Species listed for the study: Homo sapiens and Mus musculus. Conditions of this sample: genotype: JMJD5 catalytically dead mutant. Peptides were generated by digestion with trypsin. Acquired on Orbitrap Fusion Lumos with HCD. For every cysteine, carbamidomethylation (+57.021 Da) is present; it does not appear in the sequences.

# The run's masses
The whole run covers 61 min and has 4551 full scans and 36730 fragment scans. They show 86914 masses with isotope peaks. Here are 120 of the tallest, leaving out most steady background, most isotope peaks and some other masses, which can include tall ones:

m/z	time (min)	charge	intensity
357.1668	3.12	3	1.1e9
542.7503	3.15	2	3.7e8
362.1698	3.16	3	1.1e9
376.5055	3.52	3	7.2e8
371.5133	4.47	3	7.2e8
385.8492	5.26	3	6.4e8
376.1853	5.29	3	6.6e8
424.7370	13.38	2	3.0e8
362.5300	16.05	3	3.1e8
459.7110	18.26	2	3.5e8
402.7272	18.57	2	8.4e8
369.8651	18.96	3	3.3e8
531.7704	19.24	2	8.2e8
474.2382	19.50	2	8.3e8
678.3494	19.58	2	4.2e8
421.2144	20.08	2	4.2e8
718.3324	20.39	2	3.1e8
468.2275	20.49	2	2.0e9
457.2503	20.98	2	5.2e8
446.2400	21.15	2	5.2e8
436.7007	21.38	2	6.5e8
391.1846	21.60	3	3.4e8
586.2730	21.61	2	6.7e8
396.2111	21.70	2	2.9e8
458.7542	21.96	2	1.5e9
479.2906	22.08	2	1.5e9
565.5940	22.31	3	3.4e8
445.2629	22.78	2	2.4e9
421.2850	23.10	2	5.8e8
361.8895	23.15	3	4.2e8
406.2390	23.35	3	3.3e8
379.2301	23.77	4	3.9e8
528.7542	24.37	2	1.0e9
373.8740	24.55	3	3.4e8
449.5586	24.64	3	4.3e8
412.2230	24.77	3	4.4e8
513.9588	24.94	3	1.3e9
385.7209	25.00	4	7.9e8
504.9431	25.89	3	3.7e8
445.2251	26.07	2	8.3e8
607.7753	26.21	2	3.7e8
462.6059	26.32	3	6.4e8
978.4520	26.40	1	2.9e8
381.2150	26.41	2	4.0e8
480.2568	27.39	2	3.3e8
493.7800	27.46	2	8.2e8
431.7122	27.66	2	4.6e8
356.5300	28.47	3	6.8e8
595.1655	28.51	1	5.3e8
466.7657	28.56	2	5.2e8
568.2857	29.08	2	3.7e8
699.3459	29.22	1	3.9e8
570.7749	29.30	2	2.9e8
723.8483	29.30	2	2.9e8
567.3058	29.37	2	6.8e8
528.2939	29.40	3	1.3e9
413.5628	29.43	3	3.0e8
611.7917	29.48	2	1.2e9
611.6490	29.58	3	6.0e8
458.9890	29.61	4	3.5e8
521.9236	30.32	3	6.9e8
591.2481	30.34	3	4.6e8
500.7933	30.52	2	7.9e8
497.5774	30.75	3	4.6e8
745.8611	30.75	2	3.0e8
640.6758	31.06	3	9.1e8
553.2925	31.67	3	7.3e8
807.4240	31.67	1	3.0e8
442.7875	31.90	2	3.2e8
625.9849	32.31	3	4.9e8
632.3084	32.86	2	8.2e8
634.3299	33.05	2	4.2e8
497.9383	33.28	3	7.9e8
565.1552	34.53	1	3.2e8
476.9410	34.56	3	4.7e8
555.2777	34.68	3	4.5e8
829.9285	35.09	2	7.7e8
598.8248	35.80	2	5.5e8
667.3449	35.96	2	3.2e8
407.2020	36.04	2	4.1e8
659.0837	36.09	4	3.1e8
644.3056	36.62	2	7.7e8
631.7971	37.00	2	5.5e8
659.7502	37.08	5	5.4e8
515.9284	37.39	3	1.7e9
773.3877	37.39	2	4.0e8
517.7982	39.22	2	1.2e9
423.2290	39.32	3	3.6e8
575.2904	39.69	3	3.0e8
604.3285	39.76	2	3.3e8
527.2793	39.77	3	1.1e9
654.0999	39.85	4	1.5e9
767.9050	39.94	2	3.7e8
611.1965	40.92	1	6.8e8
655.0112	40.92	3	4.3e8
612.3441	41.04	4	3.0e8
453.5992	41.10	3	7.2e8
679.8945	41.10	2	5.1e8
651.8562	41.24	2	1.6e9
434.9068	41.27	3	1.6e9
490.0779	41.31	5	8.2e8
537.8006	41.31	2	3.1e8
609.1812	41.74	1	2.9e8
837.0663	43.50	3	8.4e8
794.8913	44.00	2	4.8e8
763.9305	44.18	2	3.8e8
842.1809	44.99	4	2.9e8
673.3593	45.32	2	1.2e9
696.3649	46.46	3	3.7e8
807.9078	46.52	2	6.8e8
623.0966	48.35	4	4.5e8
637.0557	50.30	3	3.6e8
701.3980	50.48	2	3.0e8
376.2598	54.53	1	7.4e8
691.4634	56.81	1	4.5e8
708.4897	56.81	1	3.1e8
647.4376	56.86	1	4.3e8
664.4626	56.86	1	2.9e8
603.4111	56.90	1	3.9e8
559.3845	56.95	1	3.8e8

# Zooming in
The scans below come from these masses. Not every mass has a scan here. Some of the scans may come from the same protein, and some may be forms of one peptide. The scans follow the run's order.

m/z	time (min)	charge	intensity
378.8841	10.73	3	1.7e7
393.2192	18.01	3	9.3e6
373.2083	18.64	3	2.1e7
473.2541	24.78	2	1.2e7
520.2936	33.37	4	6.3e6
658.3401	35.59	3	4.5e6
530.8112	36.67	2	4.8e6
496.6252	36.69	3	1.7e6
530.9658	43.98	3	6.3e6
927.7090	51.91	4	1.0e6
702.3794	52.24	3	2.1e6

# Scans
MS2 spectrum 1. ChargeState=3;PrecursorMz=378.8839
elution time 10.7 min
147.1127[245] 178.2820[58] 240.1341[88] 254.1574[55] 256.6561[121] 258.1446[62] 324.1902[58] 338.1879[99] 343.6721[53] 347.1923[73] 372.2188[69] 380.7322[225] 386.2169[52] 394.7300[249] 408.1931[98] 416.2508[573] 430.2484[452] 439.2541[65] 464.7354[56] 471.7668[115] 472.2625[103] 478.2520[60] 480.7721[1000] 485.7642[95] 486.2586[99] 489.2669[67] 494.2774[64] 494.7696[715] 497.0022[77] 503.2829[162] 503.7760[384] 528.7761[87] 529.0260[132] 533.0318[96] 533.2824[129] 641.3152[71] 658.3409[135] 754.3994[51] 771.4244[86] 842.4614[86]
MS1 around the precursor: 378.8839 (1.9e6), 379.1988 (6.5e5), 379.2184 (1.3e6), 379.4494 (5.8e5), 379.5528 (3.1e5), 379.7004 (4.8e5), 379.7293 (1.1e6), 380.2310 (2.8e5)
Possible peptides: {"QRARYLAEK": "99%"}
Source protein: Elongation factor 2 (EEF2, P13639)
Labelled peaks:
147.1127[245] [y1] 178.2820[58] [unknown] 240.1341[88] [unknown] 254.1574[55] [unknown] 256.6561[121] [b4^2] 258.1446[62] [y2-H2O] 324.1902[58] [unknown] 338.1879[99] [b5^2] 343.6721[53] [unknown] 347.1923[73] [y3] 372.2188[69] [unknown] 380.7322[225] [unknown] 386.2169[52] [b6-NH3^2] 394.7300[249] [b6^2] 408.1931[98] [unknown] 416.2508[573] [unknown] 430.2484[452] [b7^2] 439.2541[65] [unknown] 464.7354[56] [unknown] 471.7668[115] [unknown] 472.2625[103] [unknown] 478.2520[60] [unknown] 480.7721[1000] [unknown] 485.7642[95] [b8-H2O^2] 486.2586[99] [b8-NH3^2] 489.2669[67] [unknown] 494.2774[64] [unknown] 494.7696[715] [b8^2] 497.0022[77] [unknown] 503.2829[162] [unknown] 503.7760[384] [unknown] 528.7761[87] [unknown] 529.0260[132] [unknown] 533.0318[96] [unknown] 533.2824[129] [unknown] 641.3152[71] [unknown] 658.3409[135] [b5-NH3] 754.3994[51] [unknown] 771.4244[86] [b6-NH3] 842.4614[86] [b7-NH3]

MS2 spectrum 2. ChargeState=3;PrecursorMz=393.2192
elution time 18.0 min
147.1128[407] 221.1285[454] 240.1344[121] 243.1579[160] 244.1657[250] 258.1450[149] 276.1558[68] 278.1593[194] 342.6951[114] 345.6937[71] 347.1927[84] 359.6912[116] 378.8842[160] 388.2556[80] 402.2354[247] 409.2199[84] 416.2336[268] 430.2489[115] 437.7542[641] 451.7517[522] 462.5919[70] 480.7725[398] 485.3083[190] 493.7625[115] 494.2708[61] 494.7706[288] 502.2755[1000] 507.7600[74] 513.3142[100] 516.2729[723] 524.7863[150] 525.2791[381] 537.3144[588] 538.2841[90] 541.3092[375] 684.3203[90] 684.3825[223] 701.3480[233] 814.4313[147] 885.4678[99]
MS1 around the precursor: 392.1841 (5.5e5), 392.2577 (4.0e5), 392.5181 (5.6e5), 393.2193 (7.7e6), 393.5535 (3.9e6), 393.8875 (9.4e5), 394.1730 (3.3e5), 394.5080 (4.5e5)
Compared with scan 1, this peptide measures about 43.01 Da heavier. The peaks in common include scan 1's y1 and y3. Moved by the same mass, divided by the ion's charge: that scan's b4^2 to 278.16, b5^2 to 359.69, b6^2 to 416.23, b7^2 to 451.75, b8^2 to 516.27.
Possible peptides: {"(carb)-QRARYLAEK": "70%", "none of these": "30%"}
Source protein: Elongation factor 2 (EEF2, P13639), if the peptide is right
Labelled peaks:
147.1128[407] [y1] 221.1285[454] [unknown] 240.1344[121] [unknown] 243.1579[160] [unknown] 244.1657[250] [unknown] 258.1450[149] [y2-H2O] 276.1558[68] [y2] 278.1593[194] [b4^2] 342.6951[114] [unknown] 345.6937[71] [unknown] 347.1927[84] [y3] 359.6912[116] [b5^2] 378.8842[160] [unknown] 388.2556[80] [unknown] 402.2354[247] [unknown] 409.2199[84] [unknown] 416.2336[268] [b6^2] 430.2489[115] [unknown] 437.7542[641] [unknown] 451.7517[522] [b7^2] 462.5919[70] [unknown] 480.7725[398] [unknown] 485.3083[190] [unknown] 493.7625[115] [unknown] 494.2708[61] [unknown] 494.7706[288] [unknown] 502.2755[1000] [unknown] 507.7600[74] [b8-NH3^2] 513.3142[100] [unknown] 516.2729[723] [b8^2] 524.7863[150] [unknown] 525.2791[381] [unknown] 537.3144[588] [unknown] 538.2841[90] [b4-NH3] 541.3092[375] [unknown] 684.3203[90] [unknown] 684.3825[223] [unknown] 701.3480[233] [b5-NH3] 814.4313[147] [b6-NH3] 885.4678[99] [b7-NH3]

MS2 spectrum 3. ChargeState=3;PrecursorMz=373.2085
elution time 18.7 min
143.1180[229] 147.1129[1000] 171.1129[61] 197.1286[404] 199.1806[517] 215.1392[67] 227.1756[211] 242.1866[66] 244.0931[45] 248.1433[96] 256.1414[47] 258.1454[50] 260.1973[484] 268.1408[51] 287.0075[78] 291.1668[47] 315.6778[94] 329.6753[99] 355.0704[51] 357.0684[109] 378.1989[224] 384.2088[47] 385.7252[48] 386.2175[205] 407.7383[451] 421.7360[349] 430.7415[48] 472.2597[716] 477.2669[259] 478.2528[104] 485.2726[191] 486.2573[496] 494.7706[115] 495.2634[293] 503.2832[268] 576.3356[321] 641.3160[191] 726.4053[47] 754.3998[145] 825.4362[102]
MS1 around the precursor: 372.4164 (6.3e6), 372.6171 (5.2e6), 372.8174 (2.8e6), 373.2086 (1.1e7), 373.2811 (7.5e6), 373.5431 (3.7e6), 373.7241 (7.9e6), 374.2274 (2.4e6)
Relative to scan 1, this peptide measures about 17.03 Da lighter. Shared peaks include scan 1's y1. Shifted by that mass, divided by the ion's charge: scan 1's b4^2 to 248.14, b5^2 to 329.68, b6^2 to 386.22, b7^2 to 421.74, b8^2 to 486.26.
Possible peptides: {"(pyro)-QRARYLAEK": "99%"}
Source protein: Elongation factor 2 (EEF2, P13639)
Labelled peaks:
143.1180[229] [unknown] 147.1129[1000] [y1] 171.1129[61] [unknown] 197.1286[404] [unknown] 199.1806[517] [unknown] 215.1392[67] [unknown] 227.1756[211] [unknown] 242.1866[66] [unknown] 244.0931[45] [unknown] 248.1433[96] [b4^2] 256.1414[47] [unknown] 258.1454[50] [y2-H2O] 260.1973[484] [unknown] 268.1408[51] [b2] 287.0075[78] [unknown] 291.1668[47] [unknown] 315.6778[94] [unknown] 329.6753[99] [b5^2] 355.0704[51] [unknown] 357.0684[109] [unknown] 378.1989[224] [unknown] 384.2088[47] [unknown] 385.7252[48] [unknown] 386.2175[205] [b6^2] 407.7383[451] [unknown] 421.7360[349] [b7^2] 430.7415[48] [unknown] 472.2597[716] [unknown] 477.2669[259] [b4-H2O] 478.2528[104] [b4-NH3] 485.2726[191] [unknown] 486.2573[496] [b8^2] 494.7706[115] [unknown] 495.2634[293] [unknown] 503.2832[268] [unknown] 576.3356[321] [unknown] 641.3160[191] [b5-NH3] 726.4053[47] [unknown] 754.3998[145] [b6-NH3] 825.4362[102] [b7-NH3]

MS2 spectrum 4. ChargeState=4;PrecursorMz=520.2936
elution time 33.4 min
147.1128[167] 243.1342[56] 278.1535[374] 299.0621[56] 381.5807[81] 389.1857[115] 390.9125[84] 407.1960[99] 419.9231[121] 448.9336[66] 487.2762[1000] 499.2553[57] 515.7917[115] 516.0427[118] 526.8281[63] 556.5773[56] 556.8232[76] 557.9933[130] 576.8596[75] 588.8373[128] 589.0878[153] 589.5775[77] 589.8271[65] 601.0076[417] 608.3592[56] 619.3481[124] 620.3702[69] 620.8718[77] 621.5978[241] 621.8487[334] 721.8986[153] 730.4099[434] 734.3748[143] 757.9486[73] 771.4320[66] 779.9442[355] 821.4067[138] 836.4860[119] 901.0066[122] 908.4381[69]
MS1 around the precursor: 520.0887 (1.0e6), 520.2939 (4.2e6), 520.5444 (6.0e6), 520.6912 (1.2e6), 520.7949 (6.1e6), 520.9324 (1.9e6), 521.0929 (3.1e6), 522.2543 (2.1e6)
Possible peptides: {"RVLRRLGFATSSDVIEMK": "90%"}
Source protein: Exosome RNA helicase MTR4 (MTREX, P42285)
Labelled peaks:
147.1128[167] [y1] 243.1342[56] [internal-IE] 278.1535[374] [y2] 299.0621[56] [unknown] 381.5807[81] [unknown] 389.1857[115] [y3-H2O] 390.9125[84] [b10^3] 407.1960[99] [y3] 419.9231[121] [b11^3] 448.9336[66] [b12^3] 487.2762[1000] [b13^3] 499.2553[57] [unknown] 515.7917[115] [p-H2O^4] 516.0427[118] [p-NH3^4] 526.8281[63] [b9-NH3^2] 556.5773[56] [unknown] 556.8232[76] [unknown] 557.9933[130] [b15^3] 576.8596[75] [b10-H2O^2] 588.8373[128] [unknown] 589.0878[153] [unknown] 589.5775[77] [unknown] 589.8271[65] [unknown] 601.0076[417] [b16^3] 608.3592[56] [unknown] 619.3481[124] [y5] 620.3702[69] [b11-H2O^2] 620.8718[77] [b11-NH3^2] 621.5978[241] [unknown] 621.8487[334] [unknown] 721.8986[153] [b13-NH3^2] 730.4099[434] [b13^2] 734.3748[143] [y6] 757.9486[73] [unknown] 771.4320[66] [b14-NH3^2] 779.9442[355] [b14^2] 821.4067[138] [y7] 836.4860[119] [b15^2] 901.0066[122] [b16^2] 908.4381[69] [y8]

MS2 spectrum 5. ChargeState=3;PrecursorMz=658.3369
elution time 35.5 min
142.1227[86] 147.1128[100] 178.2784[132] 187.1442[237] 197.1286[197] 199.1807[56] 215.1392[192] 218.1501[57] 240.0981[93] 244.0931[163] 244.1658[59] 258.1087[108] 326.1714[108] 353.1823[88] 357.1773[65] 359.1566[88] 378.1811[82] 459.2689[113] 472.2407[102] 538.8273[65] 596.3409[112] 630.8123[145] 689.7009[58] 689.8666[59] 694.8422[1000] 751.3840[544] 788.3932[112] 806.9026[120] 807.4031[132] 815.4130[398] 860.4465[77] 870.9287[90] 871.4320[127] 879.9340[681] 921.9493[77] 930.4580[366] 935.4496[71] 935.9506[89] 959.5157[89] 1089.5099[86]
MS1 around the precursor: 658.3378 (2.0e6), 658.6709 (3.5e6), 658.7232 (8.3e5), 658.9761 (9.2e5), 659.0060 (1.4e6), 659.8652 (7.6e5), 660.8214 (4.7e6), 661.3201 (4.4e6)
Possible peptides: {"LTEQLAGPLRQMQECAK": "99%"}
Source protein: Exosome RNA helicase MTR4 (MTREX, P42285)
Labelled peaks:
142.1227[86] [unknown] 147.1128[100] [y1] 178.2784[132] [unknown] 187.1442[237] [a2] 197.1286[197] [b2-H2O] 199.1807[56] [unknown] 215.1392[192] [b2] 218.1501[57] [y2] 240.0981[93] [internal-EQ-H2O] 244.0931[163] [unknown] 244.1658[59] [unknown] 258.1087[108] [internal-EQ] 326.1714[108] [b3-H2O] 353.1823[88] [unknown] 357.1773[65] [unknown] 359.1566[88] [internal-TEQ] 378.1811[82] [y3] 459.2689[113] [unknown] 472.2407[102] [b4] 538.8273[65] [unknown] 596.3409[112] [unknown] 630.8123[145] [y10^2] 689.7009[58] [unknown] 689.8666[59] [unknown] 694.8422[1000] [y12^2] 751.3840[544] [y13^2] 788.3932[112] [unknown] 806.9026[120] [y14-NH3^2] 807.4031[132] [y14-NH3^2+i] 815.4130[398] [y14^2] 860.4465[77] [unknown] 870.9287[90] [y15-H2O^2] 871.4320[127] [y15-H2O^2+i] 879.9340[681] [y15^2] 921.9493[77] [y16-NH3^2] 930.4580[366] [y16^2] 935.4496[71] [unknown] 935.9506[89] [unknown] 959.5157[89] [unknown] 1089.5099[86] [unknown]

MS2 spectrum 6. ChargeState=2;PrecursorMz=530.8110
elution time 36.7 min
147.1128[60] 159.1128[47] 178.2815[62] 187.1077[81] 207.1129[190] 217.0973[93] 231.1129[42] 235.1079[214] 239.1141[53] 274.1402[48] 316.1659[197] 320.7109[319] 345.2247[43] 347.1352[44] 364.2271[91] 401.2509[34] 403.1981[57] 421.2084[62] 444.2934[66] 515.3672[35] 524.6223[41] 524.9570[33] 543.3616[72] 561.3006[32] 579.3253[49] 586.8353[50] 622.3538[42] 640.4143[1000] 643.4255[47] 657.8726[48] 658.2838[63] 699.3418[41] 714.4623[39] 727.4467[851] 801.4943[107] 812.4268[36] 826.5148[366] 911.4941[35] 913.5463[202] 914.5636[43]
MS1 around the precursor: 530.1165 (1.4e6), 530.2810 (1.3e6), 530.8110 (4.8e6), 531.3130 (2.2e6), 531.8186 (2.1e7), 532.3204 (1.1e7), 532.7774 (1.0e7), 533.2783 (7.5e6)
Possible peptides: {"FSVSPVVRVA": "99%"}
Source protein: Elongation factor 2 (EEF2, P13639)
Labelled peaks:
147.1128[60] [unknown] 159.1128[47] [internal-SV-CO] 178.2815[62] [unknown] 187.1077[81] [internal-SV] 207.1129[190] [a2] 217.0973[93] [b2-H2O] 231.1129[42] [unknown] 235.1079[214] [b2] 239.1141[53] [unknown] 274.1402[48] [internal-SVS] 316.1659[197] [b3-H2O] 320.7109[319] [y6^2] 345.2247[43] [y3] 347.1352[44] [unknown] 364.2271[91] [y7^2] 401.2509[34] [unknown] 403.1981[57] [b4-H2O] 421.2084[62] [b4] 444.2934[66] [y4] 515.3672[35] [unknown] 524.6223[41] [unknown] 524.9570[33] [unknown] 543.3616[72] [y5] 561.3006[32] [unknown] 579.3253[49] [unknown] 586.8353[50] [unknown] 622.3538[42] [unknown] 640.4143[1000] [y6] 643.4255[47] [unknown] 657.8726[48] [unknown] 658.2838[63] [unknown] 699.3418[41] [unknown] 714.4623[39] [unknown] 727.4467[851] [y7] 801.4943[107] [unknown] 812.4268[36] [unknown] 826.5148[366] [y8] 911.4941[35] [unknown] 913.5463[202] [y9] 914.5636[43] [unknown]

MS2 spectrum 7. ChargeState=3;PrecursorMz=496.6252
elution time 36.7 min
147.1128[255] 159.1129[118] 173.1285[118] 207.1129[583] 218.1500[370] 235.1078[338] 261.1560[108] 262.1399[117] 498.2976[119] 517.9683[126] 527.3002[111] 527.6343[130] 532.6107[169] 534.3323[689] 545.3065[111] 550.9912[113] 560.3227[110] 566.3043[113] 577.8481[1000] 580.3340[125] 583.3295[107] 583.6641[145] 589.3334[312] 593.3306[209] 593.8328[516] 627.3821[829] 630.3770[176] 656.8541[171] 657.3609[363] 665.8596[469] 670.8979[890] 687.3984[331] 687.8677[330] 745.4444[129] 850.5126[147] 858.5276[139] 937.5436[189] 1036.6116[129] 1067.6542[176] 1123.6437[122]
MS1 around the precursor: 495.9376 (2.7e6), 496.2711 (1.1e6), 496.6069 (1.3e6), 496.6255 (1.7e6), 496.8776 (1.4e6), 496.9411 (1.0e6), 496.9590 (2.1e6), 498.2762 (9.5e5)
Compared with scan 6, the neutral mass is about 427.25 Da heavier. The peaks in common include that scan's b2. Shifted by that mass, divided by the ion's charge: scan 6's y6 to 1067.65 (y10 here), y6^2 to 534.33 (y10^2 here), y7^2 to 577.85 (y11^2 here).
Possible peptides: {"FSVSPVVRVAVEAK": "90%"}
Source protein: Elongation factor 2 (EEF2, P13639)
Labelled peaks:
147.1128[255] [y1] 159.1129[118] [unknown] 173.1285[118] [unknown] 207.1129[583] [a2] 218.1500[370] [y2] 235.1078[338] [b2] 261.1560[108] [unknown] 262.1399[117] [unknown] 498.2976[119] [unknown] 517.9683[126] [unknown] 527.3002[111] [unknown] 527.6343[130] [unknown] 532.6107[169] [unknown] 534.3323[689] [y10^2] 545.3065[111] [unknown] 550.9912[113] [unknown] 560.3227[110] [unknown] 566.3043[113] [unknown] 577.8481[1000] [y11^2] 580.3340[125] [unknown] 583.3295[107] [unknown] 583.6641[145] [unknown] 589.3334[312] [unknown] 593.3306[209] [unknown] 593.8328[516] [unknown] 627.3821[829] [y12^2] 630.3770[176] [unknown] 656.8541[171] [unknown] 657.3609[363] [unknown] 665.8596[469] [unknown] 670.8979[890] [y13^2] 687.3984[331] [unknown] 687.8677[330] [unknown] 745.4444[129] [unknown] 850.5126[147] [unknown] 858.5276[139] [unknown] 937.5436[189] [unknown] 1036.6116[129] [unknown] 1067.6542[176] [y10] 1123.6437[122] [unknown]

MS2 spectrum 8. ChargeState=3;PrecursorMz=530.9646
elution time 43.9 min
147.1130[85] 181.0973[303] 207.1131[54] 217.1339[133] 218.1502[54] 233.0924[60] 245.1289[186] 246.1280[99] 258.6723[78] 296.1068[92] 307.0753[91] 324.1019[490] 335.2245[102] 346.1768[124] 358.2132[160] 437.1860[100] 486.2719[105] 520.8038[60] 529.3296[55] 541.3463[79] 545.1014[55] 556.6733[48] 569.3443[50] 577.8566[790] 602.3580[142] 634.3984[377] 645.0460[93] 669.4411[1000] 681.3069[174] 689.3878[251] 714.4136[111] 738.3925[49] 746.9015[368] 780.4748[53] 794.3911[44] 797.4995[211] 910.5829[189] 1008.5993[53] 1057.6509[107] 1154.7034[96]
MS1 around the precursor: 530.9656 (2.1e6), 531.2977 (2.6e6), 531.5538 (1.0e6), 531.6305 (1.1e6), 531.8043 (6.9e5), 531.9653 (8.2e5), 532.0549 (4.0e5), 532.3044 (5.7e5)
Possible peptides: {"YCLPFLQPGRLVK": "99%"}
Source protein: Exosome RNA helicase MTR4 (MTREX, P42285)
Labelled peaks:
147.1130[85] [y1] 181.0973[303] [unknown] 207.1131[54] [unknown] 217.1339[133] [internal-PF-CO] 218.1502[54] [unknown] 233.0924[60] [unknown] 245.1289[186] [internal-PF] 246.1280[99] [unknown] 258.6723[78] [unknown] 296.1068[92] [a2] 307.0753[91] [unknown] 324.1019[490] [b2] 335.2245[102] [y6^2] 346.1768[124] [unknown] 358.2132[160] [internal-LPF] 437.1860[100] [b3] 486.2719[105] [internal-PFLQ] 520.8038[60] [unknown] 529.3296[55] [y9^2] 541.3463[79] [unknown] 545.1014[55] [unknown] 556.6733[48] [unknown] 569.3443[50] [y10-NH3^2] 577.8566[790] [y10^2] 602.3580[142] [unknown] 634.3984[377] [y11^2] 645.0460[93] [unknown] 669.4411[1000] [y6] 681.3069[174] [b5] 689.3878[251] [unknown] 714.4136[111] [y12^2] 738.3925[49] [unknown] 746.9015[368] [unknown] 780.4748[53] [y7-NH3] 794.3911[44] [b6] 797.4995[211] [y7] 910.5829[189] [y8] 1008.5993[53] [unknown] 1057.6509[107] [y9] 1154.7034[96] [y10]

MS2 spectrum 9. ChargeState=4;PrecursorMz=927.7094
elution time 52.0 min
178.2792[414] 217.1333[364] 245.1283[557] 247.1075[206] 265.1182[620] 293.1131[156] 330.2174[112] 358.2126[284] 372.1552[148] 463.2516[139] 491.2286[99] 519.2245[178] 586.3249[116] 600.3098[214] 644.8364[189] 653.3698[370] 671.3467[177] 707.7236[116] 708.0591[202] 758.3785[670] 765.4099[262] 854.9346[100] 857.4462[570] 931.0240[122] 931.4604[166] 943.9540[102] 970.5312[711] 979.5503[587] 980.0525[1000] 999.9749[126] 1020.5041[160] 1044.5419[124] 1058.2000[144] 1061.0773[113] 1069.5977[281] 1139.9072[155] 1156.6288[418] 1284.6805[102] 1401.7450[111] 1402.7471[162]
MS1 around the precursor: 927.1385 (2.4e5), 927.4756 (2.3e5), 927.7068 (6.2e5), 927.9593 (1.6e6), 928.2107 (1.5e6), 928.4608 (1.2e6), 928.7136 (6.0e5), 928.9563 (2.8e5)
Possible peptides: {"EYPFILDAFQREAIQCVDNNQSVLVSAHTSAGK": "90%"}
Source protein: Exosome RNA helicase MTR4 (MTREX, P42285)
Labelled peaks:
178.2792[414] [unknown] 217.1333[364] [internal-PF-CO] 245.1283[557] [internal-PF] 247.1075[206] [unknown] 265.1182[620] [a2] 293.1131[156] [b2] 330.2174[112] [unknown] 358.2126[284] [internal-PFI] 372.1552[148] [b3-H2O] 463.2516[139] [y5] 491.2286[99] [unknown] 519.2245[178] [b4-H2O] 586.3249[116] [internal-PFILD] 600.3098[214] [y6] 644.8364[189] [unknown] 653.3698[370] [unknown] 671.3467[177] [y7] 707.7236[116] [unknown] 708.0591[202] [unknown] 758.3785[670] [y8] 765.4099[262] [unknown] 854.9346[100] [y17-H2O^2] 857.4462[570] [y9] 931.0240[122] [unknown] 931.4604[166] [b8-H2O] 943.9540[102] [y18^2] 970.5312[711] [y10] 979.5503[587] [unknown] 980.0525[1000] [unknown] 999.9749[126] [unknown] 1020.5041[160] [unknown] 1044.5419[124] [unknown] 1058.2000[144] [unknown] 1061.0773[113] [unknown] 1069.5977[281] [y11] 1139.9072[155] [unknown] 1156.6288[418] [y12] 1284.6805[102] [y13] 1401.7450[111] [unknown] 1402.7471[162] [unknown]

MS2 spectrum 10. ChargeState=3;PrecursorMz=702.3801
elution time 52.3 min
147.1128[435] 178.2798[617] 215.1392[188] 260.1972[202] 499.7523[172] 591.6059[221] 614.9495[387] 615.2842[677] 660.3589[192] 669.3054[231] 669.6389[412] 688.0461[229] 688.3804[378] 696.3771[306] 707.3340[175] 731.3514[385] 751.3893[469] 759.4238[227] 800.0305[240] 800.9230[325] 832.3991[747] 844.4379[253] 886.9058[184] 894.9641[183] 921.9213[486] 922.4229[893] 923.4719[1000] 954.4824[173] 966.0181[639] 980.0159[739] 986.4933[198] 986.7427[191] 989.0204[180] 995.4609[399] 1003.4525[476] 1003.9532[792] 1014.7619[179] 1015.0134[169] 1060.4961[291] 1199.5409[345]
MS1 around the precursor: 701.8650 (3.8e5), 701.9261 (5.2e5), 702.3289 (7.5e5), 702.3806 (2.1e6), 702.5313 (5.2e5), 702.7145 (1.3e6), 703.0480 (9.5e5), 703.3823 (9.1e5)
Possible peptides: none found

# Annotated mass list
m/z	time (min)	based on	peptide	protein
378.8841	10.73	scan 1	QRARYLAEK	EEF2
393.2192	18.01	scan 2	(carb)-QRARYLAEK (uncertain)	EEF2, if the peptide is right
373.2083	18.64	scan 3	(pyro)-QRARYLAEK	EEF2
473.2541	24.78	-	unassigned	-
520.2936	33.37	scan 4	RVLRRLGFATSSDVIEMK	MTREX
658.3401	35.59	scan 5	LTEQLAGPLRQMQECAK	MTREX
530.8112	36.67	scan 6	FSVSPVVRVA	EEF2
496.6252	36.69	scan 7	FSVSPVVRVAVEAK	EEF2
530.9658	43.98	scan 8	YCLPFLQPGRLVK	MTREX
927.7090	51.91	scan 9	EYPFILDAFQREAIQCVDNNQSVLVSAHTSAGK	MTREX
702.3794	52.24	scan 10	unassigned	-

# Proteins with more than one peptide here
- Scans 1, 3, 6 and 7: 3 peptides of Elongation factor 2 (EEF2, P13639). These scans cover residues 499-512 and 630-638 of its 858 residues. Scan 2 may belong here too.
- Scans 4, 5, 8 and 9: 4 peptides of Exosome RNA helicase MTR4 (MTREX, P42285). These scans cover residues 135-167, 649-661, 856-873 and 924-940 of its 1042 residues.